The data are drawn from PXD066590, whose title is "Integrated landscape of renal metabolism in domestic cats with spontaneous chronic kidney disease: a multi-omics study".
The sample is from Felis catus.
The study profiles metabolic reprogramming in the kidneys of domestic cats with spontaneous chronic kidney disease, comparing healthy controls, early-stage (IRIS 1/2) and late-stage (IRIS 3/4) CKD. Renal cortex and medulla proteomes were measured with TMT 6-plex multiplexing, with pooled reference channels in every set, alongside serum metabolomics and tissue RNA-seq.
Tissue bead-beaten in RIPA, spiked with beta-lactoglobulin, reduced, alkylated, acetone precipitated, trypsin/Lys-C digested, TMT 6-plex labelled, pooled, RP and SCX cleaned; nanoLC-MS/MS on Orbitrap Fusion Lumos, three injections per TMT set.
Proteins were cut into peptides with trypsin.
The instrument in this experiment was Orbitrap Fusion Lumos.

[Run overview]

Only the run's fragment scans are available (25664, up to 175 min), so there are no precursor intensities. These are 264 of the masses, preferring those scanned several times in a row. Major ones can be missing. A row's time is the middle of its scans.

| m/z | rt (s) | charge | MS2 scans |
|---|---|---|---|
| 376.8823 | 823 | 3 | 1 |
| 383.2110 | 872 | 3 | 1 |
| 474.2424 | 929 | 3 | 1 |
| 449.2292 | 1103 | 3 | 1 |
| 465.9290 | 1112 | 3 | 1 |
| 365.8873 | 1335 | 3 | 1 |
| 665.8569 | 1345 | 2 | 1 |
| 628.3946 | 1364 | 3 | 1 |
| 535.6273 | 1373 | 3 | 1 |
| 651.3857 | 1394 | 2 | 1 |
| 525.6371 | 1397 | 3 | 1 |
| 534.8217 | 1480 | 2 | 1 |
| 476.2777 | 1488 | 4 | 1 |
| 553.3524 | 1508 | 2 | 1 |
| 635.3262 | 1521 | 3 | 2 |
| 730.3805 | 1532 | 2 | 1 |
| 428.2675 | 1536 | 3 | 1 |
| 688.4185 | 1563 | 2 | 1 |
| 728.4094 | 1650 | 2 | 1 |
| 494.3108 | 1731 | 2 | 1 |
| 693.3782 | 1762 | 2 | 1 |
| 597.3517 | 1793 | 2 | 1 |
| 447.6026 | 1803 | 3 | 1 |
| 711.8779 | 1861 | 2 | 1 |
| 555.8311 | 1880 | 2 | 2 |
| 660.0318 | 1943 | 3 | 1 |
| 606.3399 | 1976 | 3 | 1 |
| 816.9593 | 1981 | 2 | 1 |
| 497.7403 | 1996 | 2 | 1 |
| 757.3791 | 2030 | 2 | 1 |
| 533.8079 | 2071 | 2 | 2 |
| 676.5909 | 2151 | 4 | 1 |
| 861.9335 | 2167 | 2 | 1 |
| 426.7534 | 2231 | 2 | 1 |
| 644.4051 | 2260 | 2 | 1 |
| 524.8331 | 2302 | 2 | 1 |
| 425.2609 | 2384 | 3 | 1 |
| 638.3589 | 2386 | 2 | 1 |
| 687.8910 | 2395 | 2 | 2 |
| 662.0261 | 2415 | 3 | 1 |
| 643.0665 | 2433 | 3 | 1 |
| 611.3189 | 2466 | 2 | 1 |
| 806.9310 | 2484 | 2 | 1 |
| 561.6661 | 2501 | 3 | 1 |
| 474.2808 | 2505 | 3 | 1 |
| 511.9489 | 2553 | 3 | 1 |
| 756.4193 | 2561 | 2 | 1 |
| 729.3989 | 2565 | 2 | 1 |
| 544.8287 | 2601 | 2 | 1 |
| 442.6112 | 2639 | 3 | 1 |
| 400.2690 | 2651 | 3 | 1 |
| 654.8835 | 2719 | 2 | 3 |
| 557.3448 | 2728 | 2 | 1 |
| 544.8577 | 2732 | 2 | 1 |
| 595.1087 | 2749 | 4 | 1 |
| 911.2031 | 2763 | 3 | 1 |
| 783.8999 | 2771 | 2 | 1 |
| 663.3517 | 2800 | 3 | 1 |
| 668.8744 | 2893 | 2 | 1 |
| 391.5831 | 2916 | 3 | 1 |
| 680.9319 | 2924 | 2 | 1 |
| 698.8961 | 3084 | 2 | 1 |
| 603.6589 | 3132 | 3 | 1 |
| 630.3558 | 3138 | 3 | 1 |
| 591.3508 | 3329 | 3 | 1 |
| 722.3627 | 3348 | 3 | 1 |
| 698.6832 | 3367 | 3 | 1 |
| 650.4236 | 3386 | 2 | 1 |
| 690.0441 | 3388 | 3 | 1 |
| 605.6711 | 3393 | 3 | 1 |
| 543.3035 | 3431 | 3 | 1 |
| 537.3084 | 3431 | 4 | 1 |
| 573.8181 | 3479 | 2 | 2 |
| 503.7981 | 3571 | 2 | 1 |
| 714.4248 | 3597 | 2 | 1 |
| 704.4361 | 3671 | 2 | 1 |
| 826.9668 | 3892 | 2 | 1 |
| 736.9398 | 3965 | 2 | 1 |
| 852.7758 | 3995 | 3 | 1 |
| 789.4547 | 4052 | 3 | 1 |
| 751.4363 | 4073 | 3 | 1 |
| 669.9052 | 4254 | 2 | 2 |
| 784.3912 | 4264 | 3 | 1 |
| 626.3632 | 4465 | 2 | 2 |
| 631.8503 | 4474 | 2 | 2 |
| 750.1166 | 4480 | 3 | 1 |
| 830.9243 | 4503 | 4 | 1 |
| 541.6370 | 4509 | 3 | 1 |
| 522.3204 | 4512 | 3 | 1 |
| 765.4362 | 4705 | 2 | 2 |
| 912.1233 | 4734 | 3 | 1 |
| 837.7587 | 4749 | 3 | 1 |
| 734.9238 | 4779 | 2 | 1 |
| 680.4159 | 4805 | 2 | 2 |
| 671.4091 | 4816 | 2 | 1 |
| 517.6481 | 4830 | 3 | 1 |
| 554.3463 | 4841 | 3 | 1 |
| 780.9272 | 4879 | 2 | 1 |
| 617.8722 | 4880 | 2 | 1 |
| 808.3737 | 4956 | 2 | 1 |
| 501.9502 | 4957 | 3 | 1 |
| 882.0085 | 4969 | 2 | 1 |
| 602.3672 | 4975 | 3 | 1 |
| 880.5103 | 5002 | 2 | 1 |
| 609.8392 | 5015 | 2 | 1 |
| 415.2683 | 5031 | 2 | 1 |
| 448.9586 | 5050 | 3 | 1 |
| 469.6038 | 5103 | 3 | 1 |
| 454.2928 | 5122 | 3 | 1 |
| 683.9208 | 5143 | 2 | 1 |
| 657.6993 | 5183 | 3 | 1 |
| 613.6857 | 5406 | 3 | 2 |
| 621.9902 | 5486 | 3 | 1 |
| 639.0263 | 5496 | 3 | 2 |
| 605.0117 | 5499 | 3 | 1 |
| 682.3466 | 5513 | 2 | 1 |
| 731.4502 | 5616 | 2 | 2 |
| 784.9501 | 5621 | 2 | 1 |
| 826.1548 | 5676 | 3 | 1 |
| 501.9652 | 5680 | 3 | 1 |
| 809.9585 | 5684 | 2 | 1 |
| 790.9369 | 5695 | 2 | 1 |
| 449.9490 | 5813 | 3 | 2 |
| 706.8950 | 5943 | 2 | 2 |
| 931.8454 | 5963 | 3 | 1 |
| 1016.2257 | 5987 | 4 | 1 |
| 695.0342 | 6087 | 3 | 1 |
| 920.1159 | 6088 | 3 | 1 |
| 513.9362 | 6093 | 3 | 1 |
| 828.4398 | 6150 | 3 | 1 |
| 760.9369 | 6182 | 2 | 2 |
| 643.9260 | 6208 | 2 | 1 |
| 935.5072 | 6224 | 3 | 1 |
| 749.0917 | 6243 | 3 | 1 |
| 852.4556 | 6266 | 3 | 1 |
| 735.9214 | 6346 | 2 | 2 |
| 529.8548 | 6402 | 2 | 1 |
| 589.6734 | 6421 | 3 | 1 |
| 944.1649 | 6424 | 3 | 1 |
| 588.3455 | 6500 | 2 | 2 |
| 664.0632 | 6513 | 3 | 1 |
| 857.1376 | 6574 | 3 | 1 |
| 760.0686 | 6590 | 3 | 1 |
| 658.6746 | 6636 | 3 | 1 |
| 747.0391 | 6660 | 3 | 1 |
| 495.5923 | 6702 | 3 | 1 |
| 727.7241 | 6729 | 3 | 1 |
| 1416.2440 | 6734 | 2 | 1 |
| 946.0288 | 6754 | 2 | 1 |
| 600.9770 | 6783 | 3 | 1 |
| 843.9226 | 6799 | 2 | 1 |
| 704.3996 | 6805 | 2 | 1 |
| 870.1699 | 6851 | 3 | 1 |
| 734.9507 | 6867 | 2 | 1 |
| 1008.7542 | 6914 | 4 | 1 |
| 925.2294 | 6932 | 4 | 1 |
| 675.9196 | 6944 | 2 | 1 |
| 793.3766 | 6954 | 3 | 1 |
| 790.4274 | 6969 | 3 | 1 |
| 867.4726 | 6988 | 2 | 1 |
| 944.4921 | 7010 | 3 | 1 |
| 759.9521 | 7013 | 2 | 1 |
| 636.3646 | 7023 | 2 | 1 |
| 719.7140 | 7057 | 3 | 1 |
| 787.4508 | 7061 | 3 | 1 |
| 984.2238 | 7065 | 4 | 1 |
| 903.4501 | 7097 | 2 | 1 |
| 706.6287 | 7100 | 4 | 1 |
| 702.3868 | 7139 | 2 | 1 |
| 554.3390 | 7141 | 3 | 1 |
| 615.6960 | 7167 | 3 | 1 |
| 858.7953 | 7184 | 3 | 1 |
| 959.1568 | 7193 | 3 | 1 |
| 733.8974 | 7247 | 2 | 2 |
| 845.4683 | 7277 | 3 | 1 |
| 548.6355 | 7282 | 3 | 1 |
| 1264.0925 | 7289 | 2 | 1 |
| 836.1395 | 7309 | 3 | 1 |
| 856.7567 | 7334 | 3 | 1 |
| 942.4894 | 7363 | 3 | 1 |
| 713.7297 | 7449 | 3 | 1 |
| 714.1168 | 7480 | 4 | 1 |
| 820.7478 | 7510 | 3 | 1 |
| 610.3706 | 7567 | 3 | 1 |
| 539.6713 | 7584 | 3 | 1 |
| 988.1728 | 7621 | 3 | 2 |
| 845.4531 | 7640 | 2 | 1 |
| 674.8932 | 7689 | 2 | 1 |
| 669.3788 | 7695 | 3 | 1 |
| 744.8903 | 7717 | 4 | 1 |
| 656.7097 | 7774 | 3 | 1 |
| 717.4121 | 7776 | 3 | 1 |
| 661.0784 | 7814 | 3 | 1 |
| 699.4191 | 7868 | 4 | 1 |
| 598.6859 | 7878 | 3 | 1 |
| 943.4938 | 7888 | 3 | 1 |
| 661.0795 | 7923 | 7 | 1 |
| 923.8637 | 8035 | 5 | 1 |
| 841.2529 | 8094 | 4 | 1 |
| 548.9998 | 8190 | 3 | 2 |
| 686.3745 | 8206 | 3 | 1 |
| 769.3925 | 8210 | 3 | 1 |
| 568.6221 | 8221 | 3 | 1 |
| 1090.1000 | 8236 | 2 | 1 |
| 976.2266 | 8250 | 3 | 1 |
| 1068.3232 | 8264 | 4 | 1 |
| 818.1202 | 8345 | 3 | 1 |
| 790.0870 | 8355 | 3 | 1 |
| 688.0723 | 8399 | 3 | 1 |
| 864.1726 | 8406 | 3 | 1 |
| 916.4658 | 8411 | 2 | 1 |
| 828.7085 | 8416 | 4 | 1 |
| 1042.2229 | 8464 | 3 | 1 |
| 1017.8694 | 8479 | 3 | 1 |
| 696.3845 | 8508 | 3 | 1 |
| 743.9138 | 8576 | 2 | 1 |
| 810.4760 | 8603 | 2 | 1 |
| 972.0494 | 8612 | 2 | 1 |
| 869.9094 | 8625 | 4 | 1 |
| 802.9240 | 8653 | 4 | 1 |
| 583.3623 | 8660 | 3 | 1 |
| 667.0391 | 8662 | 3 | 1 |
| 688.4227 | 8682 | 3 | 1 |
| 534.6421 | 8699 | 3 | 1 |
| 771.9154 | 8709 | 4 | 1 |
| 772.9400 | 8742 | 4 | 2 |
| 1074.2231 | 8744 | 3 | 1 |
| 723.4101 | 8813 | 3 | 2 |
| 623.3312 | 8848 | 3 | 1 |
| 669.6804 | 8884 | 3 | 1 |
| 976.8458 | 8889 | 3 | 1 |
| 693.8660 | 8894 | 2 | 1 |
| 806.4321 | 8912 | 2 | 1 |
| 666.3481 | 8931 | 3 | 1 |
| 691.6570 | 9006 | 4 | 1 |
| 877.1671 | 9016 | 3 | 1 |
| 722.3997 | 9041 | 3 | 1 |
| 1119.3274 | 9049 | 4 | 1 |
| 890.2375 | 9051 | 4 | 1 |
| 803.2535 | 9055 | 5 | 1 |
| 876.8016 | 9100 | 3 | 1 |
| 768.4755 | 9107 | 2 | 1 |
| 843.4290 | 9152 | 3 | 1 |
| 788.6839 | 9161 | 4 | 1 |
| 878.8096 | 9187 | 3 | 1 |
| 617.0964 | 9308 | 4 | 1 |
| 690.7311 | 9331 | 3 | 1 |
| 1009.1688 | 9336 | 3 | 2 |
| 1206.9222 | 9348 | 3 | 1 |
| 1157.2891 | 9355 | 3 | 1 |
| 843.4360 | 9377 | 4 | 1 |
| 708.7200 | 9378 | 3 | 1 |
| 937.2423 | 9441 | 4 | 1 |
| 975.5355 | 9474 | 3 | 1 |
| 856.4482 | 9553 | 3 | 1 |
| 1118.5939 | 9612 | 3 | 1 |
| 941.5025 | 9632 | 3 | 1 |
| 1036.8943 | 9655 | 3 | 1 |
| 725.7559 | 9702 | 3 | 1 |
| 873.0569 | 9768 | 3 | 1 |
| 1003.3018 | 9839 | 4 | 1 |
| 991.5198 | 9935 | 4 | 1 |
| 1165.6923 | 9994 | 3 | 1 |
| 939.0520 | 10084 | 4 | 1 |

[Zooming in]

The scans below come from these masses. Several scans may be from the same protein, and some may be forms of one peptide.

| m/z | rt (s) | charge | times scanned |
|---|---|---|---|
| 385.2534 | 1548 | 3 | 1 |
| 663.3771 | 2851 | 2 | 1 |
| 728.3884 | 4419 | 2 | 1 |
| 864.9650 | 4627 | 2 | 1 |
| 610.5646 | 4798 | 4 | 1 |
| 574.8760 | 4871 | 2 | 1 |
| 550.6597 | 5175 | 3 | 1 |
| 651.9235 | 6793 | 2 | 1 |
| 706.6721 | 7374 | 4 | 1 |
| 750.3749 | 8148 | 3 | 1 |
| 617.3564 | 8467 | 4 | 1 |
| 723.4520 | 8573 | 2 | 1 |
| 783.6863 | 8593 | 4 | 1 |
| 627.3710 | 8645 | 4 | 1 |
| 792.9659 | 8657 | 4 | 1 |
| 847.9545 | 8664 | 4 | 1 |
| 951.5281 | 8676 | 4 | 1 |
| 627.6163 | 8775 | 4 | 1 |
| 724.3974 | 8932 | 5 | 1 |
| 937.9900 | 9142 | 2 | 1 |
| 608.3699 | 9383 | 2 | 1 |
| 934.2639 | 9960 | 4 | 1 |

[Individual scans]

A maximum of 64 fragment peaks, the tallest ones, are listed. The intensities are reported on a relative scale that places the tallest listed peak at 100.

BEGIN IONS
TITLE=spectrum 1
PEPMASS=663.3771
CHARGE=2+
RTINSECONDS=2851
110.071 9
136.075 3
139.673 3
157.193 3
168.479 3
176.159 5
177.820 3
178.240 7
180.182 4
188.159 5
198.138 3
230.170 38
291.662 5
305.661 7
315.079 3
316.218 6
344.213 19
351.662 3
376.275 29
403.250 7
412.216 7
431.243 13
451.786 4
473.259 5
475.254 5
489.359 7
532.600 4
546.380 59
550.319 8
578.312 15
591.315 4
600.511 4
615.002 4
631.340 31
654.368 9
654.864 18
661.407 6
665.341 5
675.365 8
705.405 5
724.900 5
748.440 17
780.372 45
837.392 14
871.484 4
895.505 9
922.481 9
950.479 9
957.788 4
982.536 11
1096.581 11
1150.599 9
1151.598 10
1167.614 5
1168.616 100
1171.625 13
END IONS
Identified fragments:
y1 +K[TMT6plex]	376.28
y2 +L	489.36
y3 +G	546.38
y4 +D	661.41
y5 +S	748.44
y6 +F	895.51
y7 +S	982.54
b1 +[TMT6plex]-N	344.21
b2 +S	431.24
b3 +F	578.31
b4 +S	665.34
b5 +D	780.37
b6 +G	837.39
b7 +L	950.48
a1	316.22
a2	403.25
a3	550.32
a7	922.48
parent-H2O 2+	654.37
parent-NH3 2+	654.86
tag ion	230.17
Best candidate: [TMT6plex]-NSFSDGLK[TMT6plex]
Confidence: confident
Lower-ranked matches: none in contention

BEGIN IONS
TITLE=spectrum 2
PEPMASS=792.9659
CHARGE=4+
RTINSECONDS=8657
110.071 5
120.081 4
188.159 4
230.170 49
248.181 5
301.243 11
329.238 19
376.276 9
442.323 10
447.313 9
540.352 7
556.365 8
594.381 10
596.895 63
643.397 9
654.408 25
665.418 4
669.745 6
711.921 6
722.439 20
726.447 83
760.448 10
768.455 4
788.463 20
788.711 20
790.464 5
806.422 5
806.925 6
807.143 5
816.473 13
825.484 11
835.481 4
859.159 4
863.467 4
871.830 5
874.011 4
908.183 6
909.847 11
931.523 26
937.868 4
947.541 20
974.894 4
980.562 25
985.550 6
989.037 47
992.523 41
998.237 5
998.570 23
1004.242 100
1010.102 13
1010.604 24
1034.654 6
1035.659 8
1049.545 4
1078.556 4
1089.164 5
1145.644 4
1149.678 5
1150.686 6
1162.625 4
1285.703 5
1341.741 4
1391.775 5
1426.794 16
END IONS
Identified fragments:
y1 +K[TMT6plex]	376.28
y2 +A	447.31
y3 +F	594.38
y4 +A	665.42
y5 +G	722.44
y6 2+ +K[TMT6plex]	540.35
y7 2+ +L	596.90
y8 2+ +D	654.41
y9 2+ +D	711.92
y10 2+ +I	768.46
y11 2+ +N	825.48
y12 3+ +K[TMT6plex]	669.75
y14 2+ +GL	1089.16
y14 3+	726.45
y18 3+	871.83
y19 3+ +N	909.85
y20 3+ +L	947.54
b1 +[TMT6plex]-V	329.24
b2 +L	442.32
b3 +N	556.37
b4 +S	643.40
b5 +F	790.46
b7 +SD	992.52
b8 +G	1049.55
b9 +L	1162.63
b10 2+ +K[TMT6plex]	760.45
b12 2+ +NI	874.01
b13 2+ +D	931.52
b14 2+ +D	989.04
b16 3+ +LK[TMT6plex]	816.47
b17 3+ +G	835.48
b18 3+ +A	859.16
b19 3+ +F	908.18
a1	301.24
parent-H2O 4+	788.46
parent-NH3 4+	788.71
imm(F)	120.08
tag ion	230.17
Best candidate: [TMT6plex]-VLNSFSDGLK[TMT6plex]NIDDLK[TMT6plex]GAFAK[TMT6plex]
Confidence: confident
Lower-ranked matches: none in contention

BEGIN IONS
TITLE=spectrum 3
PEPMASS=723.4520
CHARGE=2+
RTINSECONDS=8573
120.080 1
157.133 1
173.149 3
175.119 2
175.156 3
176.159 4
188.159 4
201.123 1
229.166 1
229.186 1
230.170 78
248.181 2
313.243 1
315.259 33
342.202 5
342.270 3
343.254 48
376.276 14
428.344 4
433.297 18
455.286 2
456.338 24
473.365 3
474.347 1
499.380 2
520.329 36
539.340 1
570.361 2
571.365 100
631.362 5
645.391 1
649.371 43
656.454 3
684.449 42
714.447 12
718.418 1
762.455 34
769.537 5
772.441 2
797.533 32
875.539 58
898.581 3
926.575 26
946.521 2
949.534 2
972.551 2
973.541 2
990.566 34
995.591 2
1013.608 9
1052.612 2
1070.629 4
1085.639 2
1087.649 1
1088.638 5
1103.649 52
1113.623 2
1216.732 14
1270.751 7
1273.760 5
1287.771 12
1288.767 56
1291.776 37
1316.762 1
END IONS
Identified fragments:
y1 +K[TMT6plex]	376.28
y2 +G	433.30
y3 +S	520.33
y4 +E	649.37
y5 +I	762.46
y6 +L	875.54
y7 +D	990.57
y8 +L	1103.65
b1 +[TMT6plex]-I	343.25
b2 +L	456.34
b3 +D	571.37
b4 +L	684.45
b5 +I	797.53
b6 +E	926.58
b7 +S	1013.61
b8 +G	1070.63
y4-H2O	631.36
y7-H2O	972.55
y7-NH3	973.54
y8-H2O	1085.64
b7-H2O	995.59
b8-H2O	1052.61
a1	315.26
a2	428.34
a4	656.45
a5	769.54
a6	898.58
parent-H2O 2+	714.45
int(LDL)	342.20
int(LDLI)	455.29
tag ion	230.17
Best candidate: [TMT6plex]-ILDLIESGK[TMT6plex]
Confidence: confident
Lower-ranked matches: none in contention

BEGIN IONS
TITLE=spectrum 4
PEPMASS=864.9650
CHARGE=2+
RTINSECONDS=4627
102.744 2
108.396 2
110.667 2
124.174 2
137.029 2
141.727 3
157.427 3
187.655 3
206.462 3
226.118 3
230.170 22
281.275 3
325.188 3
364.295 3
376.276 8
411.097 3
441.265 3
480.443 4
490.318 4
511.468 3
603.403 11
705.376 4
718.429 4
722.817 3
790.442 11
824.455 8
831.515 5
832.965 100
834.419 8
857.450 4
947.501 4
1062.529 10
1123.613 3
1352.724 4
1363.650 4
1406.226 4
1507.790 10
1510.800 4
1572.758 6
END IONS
Identified fragments:
y1 +K[TMT6plex]	376.28
y2 +N	490.32
y3 +L	603.40
y4 +D	718.43
y5 +I	831.52
y7 +YE	1123.61
y9 +QT	1352.72
b2-CH4SO	441.27
b4-CH4SO	705.38
b5-CH4SO	834.42
b6-CH4SO	947.50
b7-CH4SO	1062.53
parent-CH4SO 2+	832.97
tag ion	230.17
Best candidate: [TMT6plex]-M[Oxidation]QTYEIDLNK[TMT6plex]
Confidence: probable
Lower-ranked matches: none in contention

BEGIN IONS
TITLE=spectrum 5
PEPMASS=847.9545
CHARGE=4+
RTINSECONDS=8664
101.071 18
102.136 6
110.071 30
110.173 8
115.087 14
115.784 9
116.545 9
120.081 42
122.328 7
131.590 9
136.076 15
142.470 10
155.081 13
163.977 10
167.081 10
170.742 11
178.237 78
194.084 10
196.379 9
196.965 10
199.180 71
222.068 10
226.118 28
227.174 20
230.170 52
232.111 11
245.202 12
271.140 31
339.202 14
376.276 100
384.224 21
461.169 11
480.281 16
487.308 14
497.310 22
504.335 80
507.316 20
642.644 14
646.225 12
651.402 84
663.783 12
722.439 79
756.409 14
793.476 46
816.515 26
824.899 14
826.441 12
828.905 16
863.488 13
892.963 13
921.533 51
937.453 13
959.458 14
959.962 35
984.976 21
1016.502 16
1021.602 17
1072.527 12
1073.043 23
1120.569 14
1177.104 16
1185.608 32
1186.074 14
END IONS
Identified fragments:
y1 +K[TMT6plex]	376.28
y2 +Q	504.34
y3 +F	651.40
y4 +A	722.44
y5 +A	793.48
y6 +Q	921.53
b2 +LL	227.17
b5 +GNV	497.31
y2-NH3	487.31
b5-NH3	480.28
a2	199.18
int(PQ)	226.12
int(GNV)	271.14
int(LGNV)	384.22
imm(Q)	101.07
imm(H)	110.07
imm(F)	120.08
tag ion	230.17
Best candidate: LLGNVLVC[Carbamidomethyl]VLAHHFGHDFNPQVQAAFQK[TMT6plex]
Confidence: probable
Lower-ranked matches: none in contention

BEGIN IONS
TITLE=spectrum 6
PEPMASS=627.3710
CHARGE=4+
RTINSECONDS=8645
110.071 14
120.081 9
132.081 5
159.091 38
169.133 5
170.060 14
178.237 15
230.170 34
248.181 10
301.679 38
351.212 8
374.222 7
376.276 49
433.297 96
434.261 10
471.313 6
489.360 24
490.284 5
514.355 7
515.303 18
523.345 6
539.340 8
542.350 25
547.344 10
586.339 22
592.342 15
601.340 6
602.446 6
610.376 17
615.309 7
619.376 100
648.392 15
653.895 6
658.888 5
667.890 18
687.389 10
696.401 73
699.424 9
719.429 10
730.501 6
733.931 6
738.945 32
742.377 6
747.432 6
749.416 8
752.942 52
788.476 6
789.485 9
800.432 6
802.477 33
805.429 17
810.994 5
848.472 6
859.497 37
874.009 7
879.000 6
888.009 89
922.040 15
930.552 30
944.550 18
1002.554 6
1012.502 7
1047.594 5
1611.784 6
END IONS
Identified fragments:
y1 +K[TMT6plex]	376.28
y2 +G	433.30
y3 +W	619.38
y5 +GL	789.49
b2 +[TMT6plex]-GF	434.26
b3 +L	547.34
b4 +T	648.39
b5 +A	719.43
b6 +E	848.47
b8 2+ +EK[TMT6plex]	667.89
b9 2+ +G	696.40
b10 2+ +L	752.94
b11 2+ +V	802.48
b12 2+ +N	859.50
b13 2+ +G	888.01
b14 2+ +L	944.55
y3-NH3 2+	301.68
b8-H2O 2+	658.89
b9-H2O 2+	687.39
b13-H2O 2+	879.00
imm(F)	120.08
imm(W)	159.09
tag ion	230.17
Best candidate: [TMT6plex]-GFLTAEEK[TMT6plex]GLVNGLWGK[TMT6plex]
Confidence: confident
Lower-ranked matches: none in contention

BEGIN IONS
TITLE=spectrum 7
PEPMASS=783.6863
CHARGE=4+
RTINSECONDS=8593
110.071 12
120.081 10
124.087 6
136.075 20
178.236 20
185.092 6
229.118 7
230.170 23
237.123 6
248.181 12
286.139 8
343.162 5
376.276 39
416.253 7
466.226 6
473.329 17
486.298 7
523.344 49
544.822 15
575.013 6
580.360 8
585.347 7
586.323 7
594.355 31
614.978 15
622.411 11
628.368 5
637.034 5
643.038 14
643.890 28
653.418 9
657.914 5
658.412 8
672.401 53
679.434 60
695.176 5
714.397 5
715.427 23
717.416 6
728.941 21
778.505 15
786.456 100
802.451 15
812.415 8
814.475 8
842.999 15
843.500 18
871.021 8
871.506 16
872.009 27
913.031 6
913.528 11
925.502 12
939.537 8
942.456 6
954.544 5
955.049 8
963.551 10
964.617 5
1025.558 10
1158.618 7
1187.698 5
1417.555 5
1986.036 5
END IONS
Identified fragments:
y1 +K[TMT6plex]	376.28
y2 +F	523.34
y3 +V	622.41
y4 +G	679.43
y5 +V	778.51
y7 +SC[Carbamidomethyl]	1025.56
b3 2+ +[TMT6plex]-K[TMT6plex]ED	416.25
b6 2+ +VGT	544.82
b7 +V	1187.70
b7 2+	594.36
b8 2+ +V	643.89
b9 2+ +G	672.40
b10 2+ +I	728.94
b11 2+ +D	786.46
b12 2+ +L	843.00
b13 2+ +G	871.51
b3-NH3	814.48
b7-H2O 2+	585.35
b14-H2O 2+	913.03
b15-H2O 2+	963.55
int(ID)	229.12
int(GID)	286.14
imm(F)	120.08
imm(Y)	136.08
tag ion	230.17
b12 2+ isotope	843.50
b13 2+ isotope	872.01
b14-H2O 2+ isotope	913.53
Best candidate: [TMT6plex]-K[TMT6plex]EDVGTVVGIDLGTTYSC[Carbamidomethyl]VGVFK[TMT6plex]
Confidence: confident
Lower-ranked matches: none in contention

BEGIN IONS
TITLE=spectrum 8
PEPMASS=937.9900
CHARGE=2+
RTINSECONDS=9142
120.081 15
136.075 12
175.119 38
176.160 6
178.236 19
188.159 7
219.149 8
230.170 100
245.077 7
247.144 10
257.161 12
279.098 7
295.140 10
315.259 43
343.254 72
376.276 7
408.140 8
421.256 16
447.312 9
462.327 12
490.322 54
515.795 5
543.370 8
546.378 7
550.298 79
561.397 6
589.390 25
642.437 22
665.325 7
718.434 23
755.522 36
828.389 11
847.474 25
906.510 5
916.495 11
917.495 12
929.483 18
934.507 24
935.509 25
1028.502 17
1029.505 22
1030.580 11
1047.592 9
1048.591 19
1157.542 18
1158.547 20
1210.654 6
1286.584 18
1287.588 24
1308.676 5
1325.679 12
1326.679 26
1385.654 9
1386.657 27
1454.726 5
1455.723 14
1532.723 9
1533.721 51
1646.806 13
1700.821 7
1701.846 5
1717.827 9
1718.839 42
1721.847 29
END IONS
Identified fragments:
y1 +R	175.12
y3 +FV	421.26
y4 +E	550.30
y5 +D	665.33
y6 +Y	828.39
y8 +SI	1028.50
y9 +E	1157.54
y10 +E	1286.58
y11 +V	1385.65
y12 +F	1532.72
b1 +[TMT6plex]-L	343.25
b2 +F	490.32
b3 +V	589.39
b4 +E	718.43
b5 +E	847.47
b6 +S	934.51
b7 +I	1047.59
b8 +Y	1210.65
b9 +D	1325.68
b10 +E	1454.73
y2-NH3	257.16
b6-H2O	916.50
a1	315.26
a2	462.33
a3	561.40
a6	906.51
parent-NH3 2+	929.48
int(FV-CO)	219.15
int(DE)	245.08
int(FV)	247.14
int(YD)	279.10
int(YDE)	408.14
imm(F)	120.08
imm(Y)	136.08
tag ion	230.17
b6-H2O isotope	917.50
b6 isotope	935.51
y9 isotope	1158.55
y10 isotope	1287.59
Best candidate: [TMT6plex]-LFVEESIYDEFVR
Confidence: confident
Lower-ranked matches: none in contention

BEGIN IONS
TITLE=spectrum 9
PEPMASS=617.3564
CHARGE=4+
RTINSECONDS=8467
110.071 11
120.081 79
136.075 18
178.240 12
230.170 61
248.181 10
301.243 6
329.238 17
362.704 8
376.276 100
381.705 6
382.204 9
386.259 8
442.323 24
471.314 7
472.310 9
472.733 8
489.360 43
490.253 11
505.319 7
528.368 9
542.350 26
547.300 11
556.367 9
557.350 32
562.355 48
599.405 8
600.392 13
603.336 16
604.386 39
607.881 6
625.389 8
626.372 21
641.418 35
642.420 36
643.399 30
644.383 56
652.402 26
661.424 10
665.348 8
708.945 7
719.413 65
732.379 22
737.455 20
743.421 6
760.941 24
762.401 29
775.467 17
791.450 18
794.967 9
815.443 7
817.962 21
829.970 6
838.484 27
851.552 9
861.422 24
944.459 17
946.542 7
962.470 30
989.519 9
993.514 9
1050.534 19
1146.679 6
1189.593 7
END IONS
Against scan 2, this peptide measures about 702.44 Da lighter. The peaks in common include scan 2's b1, b2 and y1.
Identified fragments:
y1 +K[TMT6plex]	376.28
y2 +L	489.36
y3 +D	604.39
y4 +D	719.41
y6 +NI	946.54
y7 2+ +K[TMT6plex]	652.40
y8 2+ +L	708.95
y9 2+ +G	737.46
y10 2+ +D	794.97
y11 2+ +S	838.48
b1 +[TMT6plex]-V	329.24
b2 +L	442.32
b3 +N[Deamidated]	557.35
b4 +S	644.38
b5 +F	791.45
b7 +SD	993.51
b8 +G	1050.53
b10 2+ +LK[TMT6plex]	760.94
b11 2+ +N	817.96
y7-H2O 2+	643.40
y11-NH3 2+	829.97
b4-H2O	626.37
a1	301.24
int(K[TMT6plex]N)	472.31
int(GLK[TMT6plex])	528.37
imm(F)	120.08
tag ion	230.17
Best candidate: [TMT6plex]-VLN[Deamidated]SFSDGLK[TMT6plex]NIDDLK[TMT6plex]
Confidence: probable
Lower-ranked matches: none in contention

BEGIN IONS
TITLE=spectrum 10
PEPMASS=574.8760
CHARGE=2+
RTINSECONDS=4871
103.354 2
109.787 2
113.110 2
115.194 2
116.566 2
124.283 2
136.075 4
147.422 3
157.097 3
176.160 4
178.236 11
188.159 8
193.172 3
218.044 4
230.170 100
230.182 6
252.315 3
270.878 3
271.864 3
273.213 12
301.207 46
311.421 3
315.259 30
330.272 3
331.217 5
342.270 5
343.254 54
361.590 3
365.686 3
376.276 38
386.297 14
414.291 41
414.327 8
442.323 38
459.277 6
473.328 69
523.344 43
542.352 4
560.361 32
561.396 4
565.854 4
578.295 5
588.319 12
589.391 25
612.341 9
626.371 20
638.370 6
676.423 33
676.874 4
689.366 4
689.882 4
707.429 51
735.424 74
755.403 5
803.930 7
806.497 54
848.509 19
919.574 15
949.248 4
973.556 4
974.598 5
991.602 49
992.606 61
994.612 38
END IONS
Identified fragments: no assignments
Best candidate: unassigned

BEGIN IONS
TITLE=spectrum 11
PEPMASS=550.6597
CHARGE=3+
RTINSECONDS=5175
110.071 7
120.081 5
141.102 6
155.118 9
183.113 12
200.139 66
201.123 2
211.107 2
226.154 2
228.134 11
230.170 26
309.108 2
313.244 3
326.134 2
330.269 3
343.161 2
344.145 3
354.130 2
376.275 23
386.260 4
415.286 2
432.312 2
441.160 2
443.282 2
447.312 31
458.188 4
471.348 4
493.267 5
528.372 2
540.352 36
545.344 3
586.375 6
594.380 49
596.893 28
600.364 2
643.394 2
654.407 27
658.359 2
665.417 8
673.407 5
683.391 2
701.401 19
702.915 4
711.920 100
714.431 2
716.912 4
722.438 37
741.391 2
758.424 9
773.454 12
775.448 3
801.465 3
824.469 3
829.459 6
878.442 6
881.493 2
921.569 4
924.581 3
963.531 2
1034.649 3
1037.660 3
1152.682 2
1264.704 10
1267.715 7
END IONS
Relative to scan 2, the neutral mass is about 1518.88 Da lighter. Shared peaks include scan 2's y2, y3, y4, y5, y6 2+, y7 2+, y8 2+ and y9 2+.
Identified fragments:
y1 +K[TMT6plex]	376.28
y2 +A	447.31
y3 +F	594.38
y4 +A	665.42
y5 +G	722.44
y6 2+ +K[TMT6plex]	540.35
y7 2+ +L	596.89
y8 2+ +D	654.41
y9 2+ +D	711.92
b2 +NI	228.13
b3 +D	343.16
b4 +D	458.19
y9-H2O 2+	702.92
b2-NH3	211.11
b3-NH3	326.13
b4-NH3	441.16
a2	200.14
int(IDD)	344.15
int(K[TMT6plex]G)	415.29
int(LK[TMT6plex])	471.35
int(LK[TMT6plex]G)	528.37
int(DLK[TMT6plex])	586.38
int(DLK[TMT6plex]G)	643.39
int(DDLK[TMT6plex])	701.40
imm(F)	120.08
tag ion	230.17
Best candidate: NIDDLK[TMT6plex]GAFAK[TMT6plex]
Confidence: confident
Lower-ranked matches: none in contention

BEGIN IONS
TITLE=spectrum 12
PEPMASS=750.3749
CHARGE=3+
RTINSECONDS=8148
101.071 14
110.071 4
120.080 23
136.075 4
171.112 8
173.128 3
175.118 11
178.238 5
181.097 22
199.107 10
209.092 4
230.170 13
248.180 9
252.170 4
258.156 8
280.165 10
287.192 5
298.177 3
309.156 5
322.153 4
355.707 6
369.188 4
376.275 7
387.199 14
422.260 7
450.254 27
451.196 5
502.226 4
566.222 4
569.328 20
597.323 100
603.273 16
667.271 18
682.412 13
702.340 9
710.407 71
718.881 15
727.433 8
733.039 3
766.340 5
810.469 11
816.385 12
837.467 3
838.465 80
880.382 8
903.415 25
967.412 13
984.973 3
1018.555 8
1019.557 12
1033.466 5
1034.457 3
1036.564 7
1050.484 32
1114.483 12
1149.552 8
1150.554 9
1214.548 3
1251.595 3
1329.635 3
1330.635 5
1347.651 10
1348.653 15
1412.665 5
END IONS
Identified fragments:
y1 +R	175.12
y2 +M[Oxidation]	322.15
y3 +E	451.20
y4 +D	566.22
y5 +T	667.27
y6 +V	766.34
y7 +N	880.38
y8 +S	967.41
y9 +F	1114.48
b1 +[TMT6plex]-G	287.19
b2 +Y	450.25
b3 +F	597.32
b4 +I	710.41
b5 +Q	838.47
b7 +PT	1036.56
y2-CH4SO	258.16
y3-CH4SO	387.20
y4-CH4SO	502.23
y5-CH4SO	603.27
y6-CH4SO	702.34
y7-CH4SO	816.39
y8-CH4SO	903.42
y9-CH4SO	1050.48
y10-CH4SO	1149.55
y12-CH4SO	1347.65
b7-H2O	1018.56
a2	422.26
a3	569.33
a4	682.41
a5	810.47
int(PT-CO)	171.11
int(PT-H2O)	181.10
int(PT)	199.11
int(PTV-H2O)	280.17
int(PTV)	298.18
imm(Q)	101.07
imm(F)	120.08
imm(Y)	136.08
tag ion	230.17
y10-CH4SO isotope	1150.55
y12-CH4SO isotope	1348.65
Best candidate: [TMT6plex]-GYFIQPTVFSNVTDEM[Oxidation]R
Confidence: confident
Lower-ranked matches: none in contention

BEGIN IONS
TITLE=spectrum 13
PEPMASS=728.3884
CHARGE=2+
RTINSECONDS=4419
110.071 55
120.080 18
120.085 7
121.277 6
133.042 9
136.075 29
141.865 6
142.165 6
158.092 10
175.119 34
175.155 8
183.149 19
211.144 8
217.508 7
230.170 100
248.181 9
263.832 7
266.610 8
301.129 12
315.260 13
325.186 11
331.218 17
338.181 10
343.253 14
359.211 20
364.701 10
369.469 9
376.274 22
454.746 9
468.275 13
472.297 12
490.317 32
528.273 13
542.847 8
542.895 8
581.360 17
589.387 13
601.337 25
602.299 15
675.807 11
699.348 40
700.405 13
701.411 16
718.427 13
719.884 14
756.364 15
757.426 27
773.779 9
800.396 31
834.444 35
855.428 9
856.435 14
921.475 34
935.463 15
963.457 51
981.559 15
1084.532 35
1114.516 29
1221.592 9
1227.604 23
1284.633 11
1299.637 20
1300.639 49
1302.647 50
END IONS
Identified fragments:
y1 +R	175.12
y2 +Y	338.18
y5 +PYT	699.35
y6 +G	756.36
y7 +V	855.43
b1 +[TMT6plex]-L	343.25
b2 +E	472.30
b3 +E	601.34
b4 +V	700.41
b5 +G	757.43
y1-NH3	158.09
a1	315.26
imm(Y)	136.08
tag ion	230.17
Best candidate: [TMT6plex]-LEEVGPYTYR
Confidence: confident
Lower-ranked matches: none in contention

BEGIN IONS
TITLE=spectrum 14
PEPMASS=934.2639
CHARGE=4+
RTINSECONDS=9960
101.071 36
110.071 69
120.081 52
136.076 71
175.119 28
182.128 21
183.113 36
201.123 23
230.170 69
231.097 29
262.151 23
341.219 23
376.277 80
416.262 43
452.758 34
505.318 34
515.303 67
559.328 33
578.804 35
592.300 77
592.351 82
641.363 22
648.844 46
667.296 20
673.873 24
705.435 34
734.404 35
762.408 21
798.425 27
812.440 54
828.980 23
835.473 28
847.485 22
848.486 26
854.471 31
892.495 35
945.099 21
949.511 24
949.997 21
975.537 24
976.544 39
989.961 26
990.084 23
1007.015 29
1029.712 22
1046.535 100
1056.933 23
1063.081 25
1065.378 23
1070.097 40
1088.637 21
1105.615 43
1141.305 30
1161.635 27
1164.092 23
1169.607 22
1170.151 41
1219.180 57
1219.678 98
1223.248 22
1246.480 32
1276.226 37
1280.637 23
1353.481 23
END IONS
Identified fragments:
y1 +R	175.12
y4 +GAI	416.26
y15 2+	835.47
y16 2+ +N	892.50
y19 2+ +IIE	1070.10
y20 2+ +A	1105.62
y22 2+ +VQ	1219.18
b3 +[TMT6plex]-LGD	515.30
b6 +PAE	812.44
b8 +YA	1046.54
b9 2+ +H	592.30
b10 2+ +L	648.84
b12 2+ +VQ	762.41
b14 2+ +AI	854.47
b16 2+ +IE	975.54
int(LVQ)	341.22
imm(Q)	101.07
imm(H)	110.07
imm(F)	120.08
imm(Y)	136.08
tag ion	230.17
y22 2+ isotope	1219.68
Best candidate: [TMT6plex]-LGDPAEYAHLVQAIIENPFINGEVIRLDGAIR isolated at M+1
Confidence: probable
Lower-ranked matches: none in contention

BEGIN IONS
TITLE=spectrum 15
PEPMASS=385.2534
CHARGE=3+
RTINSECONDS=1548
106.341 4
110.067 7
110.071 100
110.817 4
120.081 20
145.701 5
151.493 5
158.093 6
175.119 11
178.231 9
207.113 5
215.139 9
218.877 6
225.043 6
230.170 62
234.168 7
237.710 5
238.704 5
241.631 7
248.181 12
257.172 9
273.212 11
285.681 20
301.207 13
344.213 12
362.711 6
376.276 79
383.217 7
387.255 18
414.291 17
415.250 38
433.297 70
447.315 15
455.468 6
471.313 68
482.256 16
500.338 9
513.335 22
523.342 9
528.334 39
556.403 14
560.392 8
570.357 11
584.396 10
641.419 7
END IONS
Identified fragments:
y1 +K[TMT6plex]	376.28
y2 +G	433.30
y3 +H	570.36
y3 2+	285.68
b1 +[TMT6plex]-A	301.21
b2 +L	414.29
b3 +G	471.31
b4 +L	584.40
a1	273.21
a4	556.40
imm(H)	110.07
tag ion	230.17
Best candidate: [TMT6plex]-ALGLHGK[TMT6plex]
Confidence: likely
Lower-ranked matches: none in contention

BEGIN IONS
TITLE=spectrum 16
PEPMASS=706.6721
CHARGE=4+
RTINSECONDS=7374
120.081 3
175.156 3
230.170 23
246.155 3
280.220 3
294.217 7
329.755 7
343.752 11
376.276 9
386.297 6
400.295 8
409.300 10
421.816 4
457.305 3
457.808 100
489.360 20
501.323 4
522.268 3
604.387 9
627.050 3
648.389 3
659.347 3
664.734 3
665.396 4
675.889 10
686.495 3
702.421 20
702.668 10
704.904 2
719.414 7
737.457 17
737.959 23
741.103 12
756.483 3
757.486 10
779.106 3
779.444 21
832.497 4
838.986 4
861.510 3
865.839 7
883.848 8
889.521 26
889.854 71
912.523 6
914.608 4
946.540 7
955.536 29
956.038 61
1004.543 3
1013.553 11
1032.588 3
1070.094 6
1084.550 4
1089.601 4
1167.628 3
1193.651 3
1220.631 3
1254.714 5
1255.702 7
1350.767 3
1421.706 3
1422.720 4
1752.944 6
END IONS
Compared with scan 9, the neutral mass is about 357.26 Da heavier. The peaks in common include scan 9's y1, y2, y3, y4, y6 and y9 2+. Shifted by that mass: scan 9's b1 to 686.50 (b2 here), b3 to 914.61 (b4 here), b7 to 1350.77 (b8 here).
Identified fragments:
y1 +K[TMT6plex]	376.28
y2 +L	489.36
y3 +D	604.39
y4 +D	719.41
y5 +I	832.50
y6 +N	946.54
y9 2+ +GLK[TMT6plex]	737.46
y13 2+	955.54
b1 2+ +[TMT6plex]-K[TMT6plex]	294.22
b2 +V	686.50
b2 2+	343.75
b3 2+ +L	400.30
b4 +N[Deamidated]	914.61
b4 2+	457.81
b5 2+ +S	501.32
b8 +FSD	1350.77
b8 2+	675.89
b12 3+	664.73
b13 3+ +I	702.42
b15 3+ +DD	779.11
y14-NH3 2+	1004.54
imm(F)	120.08
tag ion	230.17
y9 2+ isotope	737.96
y13 2+ isotope	956.04
Best candidate: [TMT6plex]-K[TMT6plex]VLN[Deamidated]SFSDGLK[TMT6plex]NIDDLK[TMT6plex]
Confidence: confident
Lower-ranked matches: none in contention

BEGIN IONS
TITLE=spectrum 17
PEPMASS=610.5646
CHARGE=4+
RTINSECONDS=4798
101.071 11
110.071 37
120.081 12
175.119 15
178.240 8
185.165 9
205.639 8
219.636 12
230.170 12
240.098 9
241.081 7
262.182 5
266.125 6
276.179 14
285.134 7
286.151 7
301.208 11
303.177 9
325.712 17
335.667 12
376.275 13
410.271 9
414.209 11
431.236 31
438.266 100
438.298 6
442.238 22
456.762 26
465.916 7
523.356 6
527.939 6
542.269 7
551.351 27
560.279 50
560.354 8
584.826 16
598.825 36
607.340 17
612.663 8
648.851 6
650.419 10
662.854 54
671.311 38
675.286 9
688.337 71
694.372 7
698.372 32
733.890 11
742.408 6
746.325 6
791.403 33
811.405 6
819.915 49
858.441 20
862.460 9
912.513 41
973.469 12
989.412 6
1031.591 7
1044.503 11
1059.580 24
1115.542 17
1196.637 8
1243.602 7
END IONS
Identified fragments:
y1 +R	175.12
y2 +Q	303.18
y3 +Q	431.24
y4 +E	560.28
y5 +Q	688.34
y7 +GI	858.44
y8 +D	973.47
y9 +A	1044.50
y10 +A	1115.54
y11 +Q	1243.60
b1 +[TMT6plex]-A	301.21
b2 +H	438.27
b2 2+	219.64
b3 +I	551.35
b3 2+	276.18
b4 +V	650.42
b4 2+	325.71
b6 +FD	912.51
b6 2+	456.76
b7 +F	1059.58
b8 +H	1196.64
b8 2+	598.83
b9 2+ +Q	662.85
b9 3+	442.24
b10 2+ +A	698.37
b10 3+	465.92
b11 2+ +A	733.89
b12 2+ +D	791.40
b12 3+	527.94
b13 2+ +G	819.92
y2-NH3	286.15
y3-NH3	414.21
y4-H2O	542.27
y5-NH3	671.31
y5-H2O 2+	335.67
b13-NH3 2+	811.41
a2	410.27
a3	523.36
a7	1031.59
int(HQ)	266.13
int(FH)	285.13
imm(Q)	101.07
imm(H)	110.07
imm(F)	120.08
tag ion	230.17
Best candidate: [TMT6plex]-AHIVFDFHQAADGIQEQQR
Confidence: confident
Lower-ranked matches: none in contention

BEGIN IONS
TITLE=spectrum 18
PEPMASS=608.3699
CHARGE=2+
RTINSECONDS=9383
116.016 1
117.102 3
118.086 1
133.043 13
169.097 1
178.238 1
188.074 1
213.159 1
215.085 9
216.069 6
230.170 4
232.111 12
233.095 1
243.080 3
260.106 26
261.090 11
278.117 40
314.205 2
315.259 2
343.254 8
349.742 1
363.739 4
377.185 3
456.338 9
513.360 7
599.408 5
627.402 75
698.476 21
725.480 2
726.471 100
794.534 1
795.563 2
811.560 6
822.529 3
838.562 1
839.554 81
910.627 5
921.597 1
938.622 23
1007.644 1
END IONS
Identified fragments:
y1 +V	118.09
y2 +C[Carbamidomethyl]	278.12
y3 +V	377.19
b1 +[TMT6plex]-L	343.25
b2 +L	456.34
b3 +G	513.36
b4 +N	627.40
b5 +V	726.47
b6 +L	839.55
b7 +V	938.62
y2-H2O	260.11
b6-NH3	822.53
b7-NH3	921.60
a1	315.26
a4	599.41
a5	698.48
a6	811.56
a7	910.63
int(VL)	213.16
imm(C(cam))	133.04
tag ion	230.17
Best candidate: [TMT6plex]-LLGNVLVC[Carbamidomethyl]V
Confidence: confident
Lower-ranked matches: none in contention

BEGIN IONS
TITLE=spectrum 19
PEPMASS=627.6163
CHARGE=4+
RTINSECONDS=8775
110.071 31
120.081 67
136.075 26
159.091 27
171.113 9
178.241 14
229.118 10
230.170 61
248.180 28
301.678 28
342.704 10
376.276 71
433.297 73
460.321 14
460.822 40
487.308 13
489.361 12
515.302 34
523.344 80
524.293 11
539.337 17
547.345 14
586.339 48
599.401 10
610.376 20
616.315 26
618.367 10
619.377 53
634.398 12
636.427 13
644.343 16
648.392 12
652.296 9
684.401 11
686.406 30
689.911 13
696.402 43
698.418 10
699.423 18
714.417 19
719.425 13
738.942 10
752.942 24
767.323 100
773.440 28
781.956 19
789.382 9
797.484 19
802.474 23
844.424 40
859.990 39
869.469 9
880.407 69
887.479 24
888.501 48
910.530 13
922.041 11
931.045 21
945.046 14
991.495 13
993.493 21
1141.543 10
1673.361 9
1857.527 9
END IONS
Against scan 6, this peptide measures about 0.98 Da heavier. Shared peaks include scan 6's b4, b5, b9 2+, b10 2+, b11 2+, y1, y2 and y3. Moved by the same mass, divided by the ion's charge: scan 6's b12 2+ to 859.99, b13 2+ to 888.50, b14 2+ to 945.05.
Identified fragments:
y1 +K[TMT6plex]	376.28
y2 +G	433.30
y3 +W	619.38
b3 +[TMT6plex]-GFL	547.35
b4 +T	648.39
b5 +A	719.43
b9 2+	696.40
b10 2+ +L	752.94
b11 2+ +V	802.47
b12 2+ +N[Deamidated]	859.99
b13 2+ +G	888.50
b14 2+ +L	945.05
y3-NH3 2+	301.68
y6-NH3	887.48
imm(F)	120.08
imm(W)	159.09
tag ion	230.17
Best candidate: [TMT6plex]-GFLTAEEK[TMT6plex]GLVN[Deamidated]GLWGK[TMT6plex]
Confidence: probable
Lower-ranked matches: none in contention

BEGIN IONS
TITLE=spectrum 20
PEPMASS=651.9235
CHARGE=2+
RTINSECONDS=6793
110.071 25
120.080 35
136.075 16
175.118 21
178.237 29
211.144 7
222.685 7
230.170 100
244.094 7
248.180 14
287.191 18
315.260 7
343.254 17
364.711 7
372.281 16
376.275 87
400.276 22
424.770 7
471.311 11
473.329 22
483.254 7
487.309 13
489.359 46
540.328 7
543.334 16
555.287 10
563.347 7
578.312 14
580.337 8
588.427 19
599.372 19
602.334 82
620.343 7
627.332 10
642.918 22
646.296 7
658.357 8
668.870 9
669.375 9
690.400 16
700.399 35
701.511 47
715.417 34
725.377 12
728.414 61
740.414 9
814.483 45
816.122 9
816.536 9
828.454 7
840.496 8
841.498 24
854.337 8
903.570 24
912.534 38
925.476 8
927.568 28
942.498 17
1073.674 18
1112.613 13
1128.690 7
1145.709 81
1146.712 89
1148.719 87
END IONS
Identified fragments:
y1 +K[TMT6plex]	376.28
y2 +L	489.36
y3 +V	588.43
y4 +L	701.51
y5 +D	816.54
y6 +S	903.57
b1 +[TMT6plex]-G	287.19
b2 +I	400.28
b3 +S	487.31
b4 +D	602.33
b5 +L	715.42
b6 +V	814.48
b7 +L	927.57
a2	372.28
parent-H2O 2+	642.92
tag ion	230.17
Best candidate: [TMT6plex]-GISDLVLK[TMT6plex]
Confidence: confident
Lower-ranked matches: none in contention

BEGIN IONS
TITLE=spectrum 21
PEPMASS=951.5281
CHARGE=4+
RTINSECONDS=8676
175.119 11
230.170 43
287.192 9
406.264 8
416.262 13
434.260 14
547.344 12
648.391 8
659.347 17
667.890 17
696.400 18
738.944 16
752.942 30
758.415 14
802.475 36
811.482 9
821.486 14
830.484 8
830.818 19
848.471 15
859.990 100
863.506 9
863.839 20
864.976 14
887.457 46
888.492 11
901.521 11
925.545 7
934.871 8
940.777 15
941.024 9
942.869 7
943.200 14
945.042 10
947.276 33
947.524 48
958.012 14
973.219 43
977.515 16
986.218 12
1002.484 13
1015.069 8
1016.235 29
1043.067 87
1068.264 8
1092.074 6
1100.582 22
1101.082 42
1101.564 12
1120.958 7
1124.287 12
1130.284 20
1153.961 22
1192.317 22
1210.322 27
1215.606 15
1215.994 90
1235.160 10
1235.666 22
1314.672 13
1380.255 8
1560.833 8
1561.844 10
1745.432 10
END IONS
Against scan 19, this peptide measures about 1295.65 Da heavier. The peaks in common include scan 19's b3, b4, b9 2+, b10 2+, b11 2+, b12 2+ and b14 2+.
Identified fragments:
y1 +R	175.12
y4 +ALG	416.26
y7 +GGE	659.35
y8 +V	758.42
y9 +E	887.46
y10 +D	1002.48
y12 +NV	1215.61
y13 +V	1314.67
y15 2+ +GK[TMT6plex]	864.98
y16 2+ +W	958.01
y18 2+ +GL	1043.07
y19 2+ +N[Deamidated]	1100.58
y22 2+ +GLV	1235.16
y23 3+ +K[TMT6plex]	942.87
b1 +[TMT6plex]-G	287.19
b2 +F	434.26
b3 +L	547.34
b4 +T	648.39
b6 +AE	848.47
b7 +E	977.52
b8 2+ +K[TMT6plex]	667.89
b9 2+ +G	696.40
b10 2+ +L	752.94
b11 2+ +V	802.48
b12 2+ +N[Deamidated]	859.99
b14 2+ +GL	945.04
b17 3+ +WGK[TMT6plex]	830.48
b18 3+ +V	863.51
b19 3+ +N	901.52
b29 3+	1210.32
y19-NH3 2+	1092.07
a2	406.26
parent-NH3 4+	947.28
tag ion	230.17
b17 3+ isotope	830.82
b18 3+ isotope	863.84
y23 3+ isotope	943.20
parent-NH3 4+ isotope	947.52
y19 2+ isotope	1101.08
y22 2+ isotope	1235.67
Best candidate: [TMT6plex]-GFLTAEEK[TMT6plex]GLVN[Deamidated]GLWGK[TMT6plex]VNVDEVGGEALGR
Confidence: confident
Lower-ranked matches: none in contention

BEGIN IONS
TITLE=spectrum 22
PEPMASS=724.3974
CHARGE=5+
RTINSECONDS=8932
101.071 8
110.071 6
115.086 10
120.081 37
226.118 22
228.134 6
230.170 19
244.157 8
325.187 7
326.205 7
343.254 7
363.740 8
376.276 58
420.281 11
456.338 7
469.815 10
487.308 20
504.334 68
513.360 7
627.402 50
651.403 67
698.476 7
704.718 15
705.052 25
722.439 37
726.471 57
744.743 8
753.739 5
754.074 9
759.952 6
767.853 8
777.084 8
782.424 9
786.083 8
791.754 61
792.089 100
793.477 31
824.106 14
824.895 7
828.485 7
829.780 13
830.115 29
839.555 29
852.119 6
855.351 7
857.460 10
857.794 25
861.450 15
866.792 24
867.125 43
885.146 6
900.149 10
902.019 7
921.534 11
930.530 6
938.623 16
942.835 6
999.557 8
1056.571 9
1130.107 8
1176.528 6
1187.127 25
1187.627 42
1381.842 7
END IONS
Relative to scan 5, this peptide measures about 229.16 Da heavier. The peaks in common include scan 5's y1, y2, y3, y4, y5 and y6. Moved by the same mass: scan 5's b2 to 456.34, b5 to 726.47.
Identified fragments:
y1 +K[TMT6plex]	376.28
y2 +Q	504.33
y3 +F	651.40
y3 2+	326.21
y4 +A	722.44
y5 +A	793.48
y6 +Q	921.53
b1 +[TMT6plex]-L	343.25
b2 +L	456.34
b3 +G	513.36
b4 +N	627.40
b5 +V	726.47
b6 +L	839.56
b7 +V	938.62
b11	1381.84
b12 2+ +H	759.95
b13 2+ +H	828.49
b14 2+ +F	902.02
b15 2+ +G	930.53
b17 2+ +HD	1056.57
b17 3+	704.72
b18 2+ +F	1130.11
b18 3+	753.74
b19 2+ +N	1187.13
b19 3+	791.75
b20 3+ +P	824.11
b21 3+ +Q	866.79
y2-NH3	487.31
y2-NH3 2+	244.16
a5	698.48
int(PQ)	226.12
int(QV)	228.13
int(PQV)	325.19
imm(Q)	101.07
imm(H)	110.07
imm(F)	120.08
tag ion	230.17
b17 3+ isotope	705.05
b18 3+ isotope	754.07
b19 3+ isotope	792.09
b21 3+ isotope	867.13
b19 2+ isotope	1187.63
Best candidate: [TMT6plex]-LLGNVLVC[Carbamidomethyl]VLAHHFGHDFNPQVQAAFQK[TMT6plex]
Confidence: confident
Lower-ranked matches: none in contention

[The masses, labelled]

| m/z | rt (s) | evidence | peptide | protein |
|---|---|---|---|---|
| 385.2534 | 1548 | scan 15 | [TMT6plex]-ALGLHGK[TMT6plex] (uncertain) | ABCD3, if the peptide is right |
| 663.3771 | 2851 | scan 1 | [TMT6plex]-NSFSDGLK[TMT6plex] | HBB (or a close relative) |
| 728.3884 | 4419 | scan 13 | [TMT6plex]-LEEVGPYTYR | SCARB2 |
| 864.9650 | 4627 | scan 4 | [TMT6plex]-M[Oxidation]QTYEIDLNK[TMT6plex] | SDHB |
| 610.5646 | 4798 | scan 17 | [TMT6plex]-AHIVFDFHQAADGIQEQQR | ADSS2 |
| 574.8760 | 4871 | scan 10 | unknown | - |
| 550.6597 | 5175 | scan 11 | NIDDLK[TMT6plex]GAFAK[TMT6plex] | HBB (or a close relative) |
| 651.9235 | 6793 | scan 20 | [TMT6plex]-GISDLVLK[TMT6plex] | ABCD3 |
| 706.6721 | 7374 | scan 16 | [TMT6plex]-K[TMT6plex]VLN[Deamidated]SFSDGLK[TMT6plex]NIDDLK[TMT6plex] | HBB (or a close relative) |
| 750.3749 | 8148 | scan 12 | [TMT6plex]-GYFIQPTVFSNVTDEM[Oxidation]R | ALDH1A1 |
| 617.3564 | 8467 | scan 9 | [TMT6plex]-VLN[Deamidated]SFSDGLK[TMT6plex]NIDDLK[TMT6plex] | HBB (or a close relative) |
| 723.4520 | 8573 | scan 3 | [TMT6plex]-ILDLIESGK[TMT6plex] | ALDH1A1 |
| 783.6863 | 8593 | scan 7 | [TMT6plex]-K[TMT6plex]EDVGTVVGIDLGTTYSC[Carbamidomethyl]VGVFK[TMT6plex] | HSPA5 |
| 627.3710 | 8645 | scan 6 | [TMT6plex]-GFLTAEEK[TMT6plex]GLVNGLWGK[TMT6plex] | HBB (or a close relative) |
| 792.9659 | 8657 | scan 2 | [TMT6plex]-VLNSFSDGLK[TMT6plex]NIDDLK[TMT6plex]GAFAK[TMT6plex] | HBB (or a close relative) |
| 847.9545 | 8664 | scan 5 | LLGNVLVC[Carbamidomethyl]VLAHHFGHDFNPQVQAAFQK[TMT6plex] | HBB (or a close relative) |
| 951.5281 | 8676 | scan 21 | [TMT6plex]-GFLTAEEK[TMT6plex]GLVN[Deamidated]GLWGK[TMT6plex]VNVDEVGGEALGR | HBB (or a close relative) |
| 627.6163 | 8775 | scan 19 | [TMT6plex]-GFLTAEEK[TMT6plex]GLVN[Deamidated]GLWGK[TMT6plex] | HBB (or a close relative) |
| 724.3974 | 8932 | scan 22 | [TMT6plex]-LLGNVLVC[Carbamidomethyl]VLAHHFGHDFNPQVQAAFQK[TMT6plex] | HBB (or a close relative) |
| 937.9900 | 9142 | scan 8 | [TMT6plex]-LFVEESIYDEFVR | ALDH1A1 |
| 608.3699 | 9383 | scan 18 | [TMT6plex]-LLGNVLVC[Carbamidomethyl]V | HBB (or a close relative) |
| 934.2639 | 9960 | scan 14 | [TMT6plex]-LGDPAEYAHLVQAIIENPFINGEVIRLDGAIR isolated at M+1 | HSD17B10 |

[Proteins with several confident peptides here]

- Scans 1, 2, 5, 6, 9, 11, 16, 18, 19, 21 and 22: 9 peptides of Hemoglobin subunit beta-A/B (HBB, P07412). These scans cover residues 1-30, 66-87 and 105-132 of its 146 residues.
- Scans 3, 8 and 12: 3 peptides of Aldehyde dehydrogenase domain-containing protein (ALDH1A1, A0ABI7Y9T4). These scans cover residues 309-321, 354-362 and 379-395 of its 501 residues.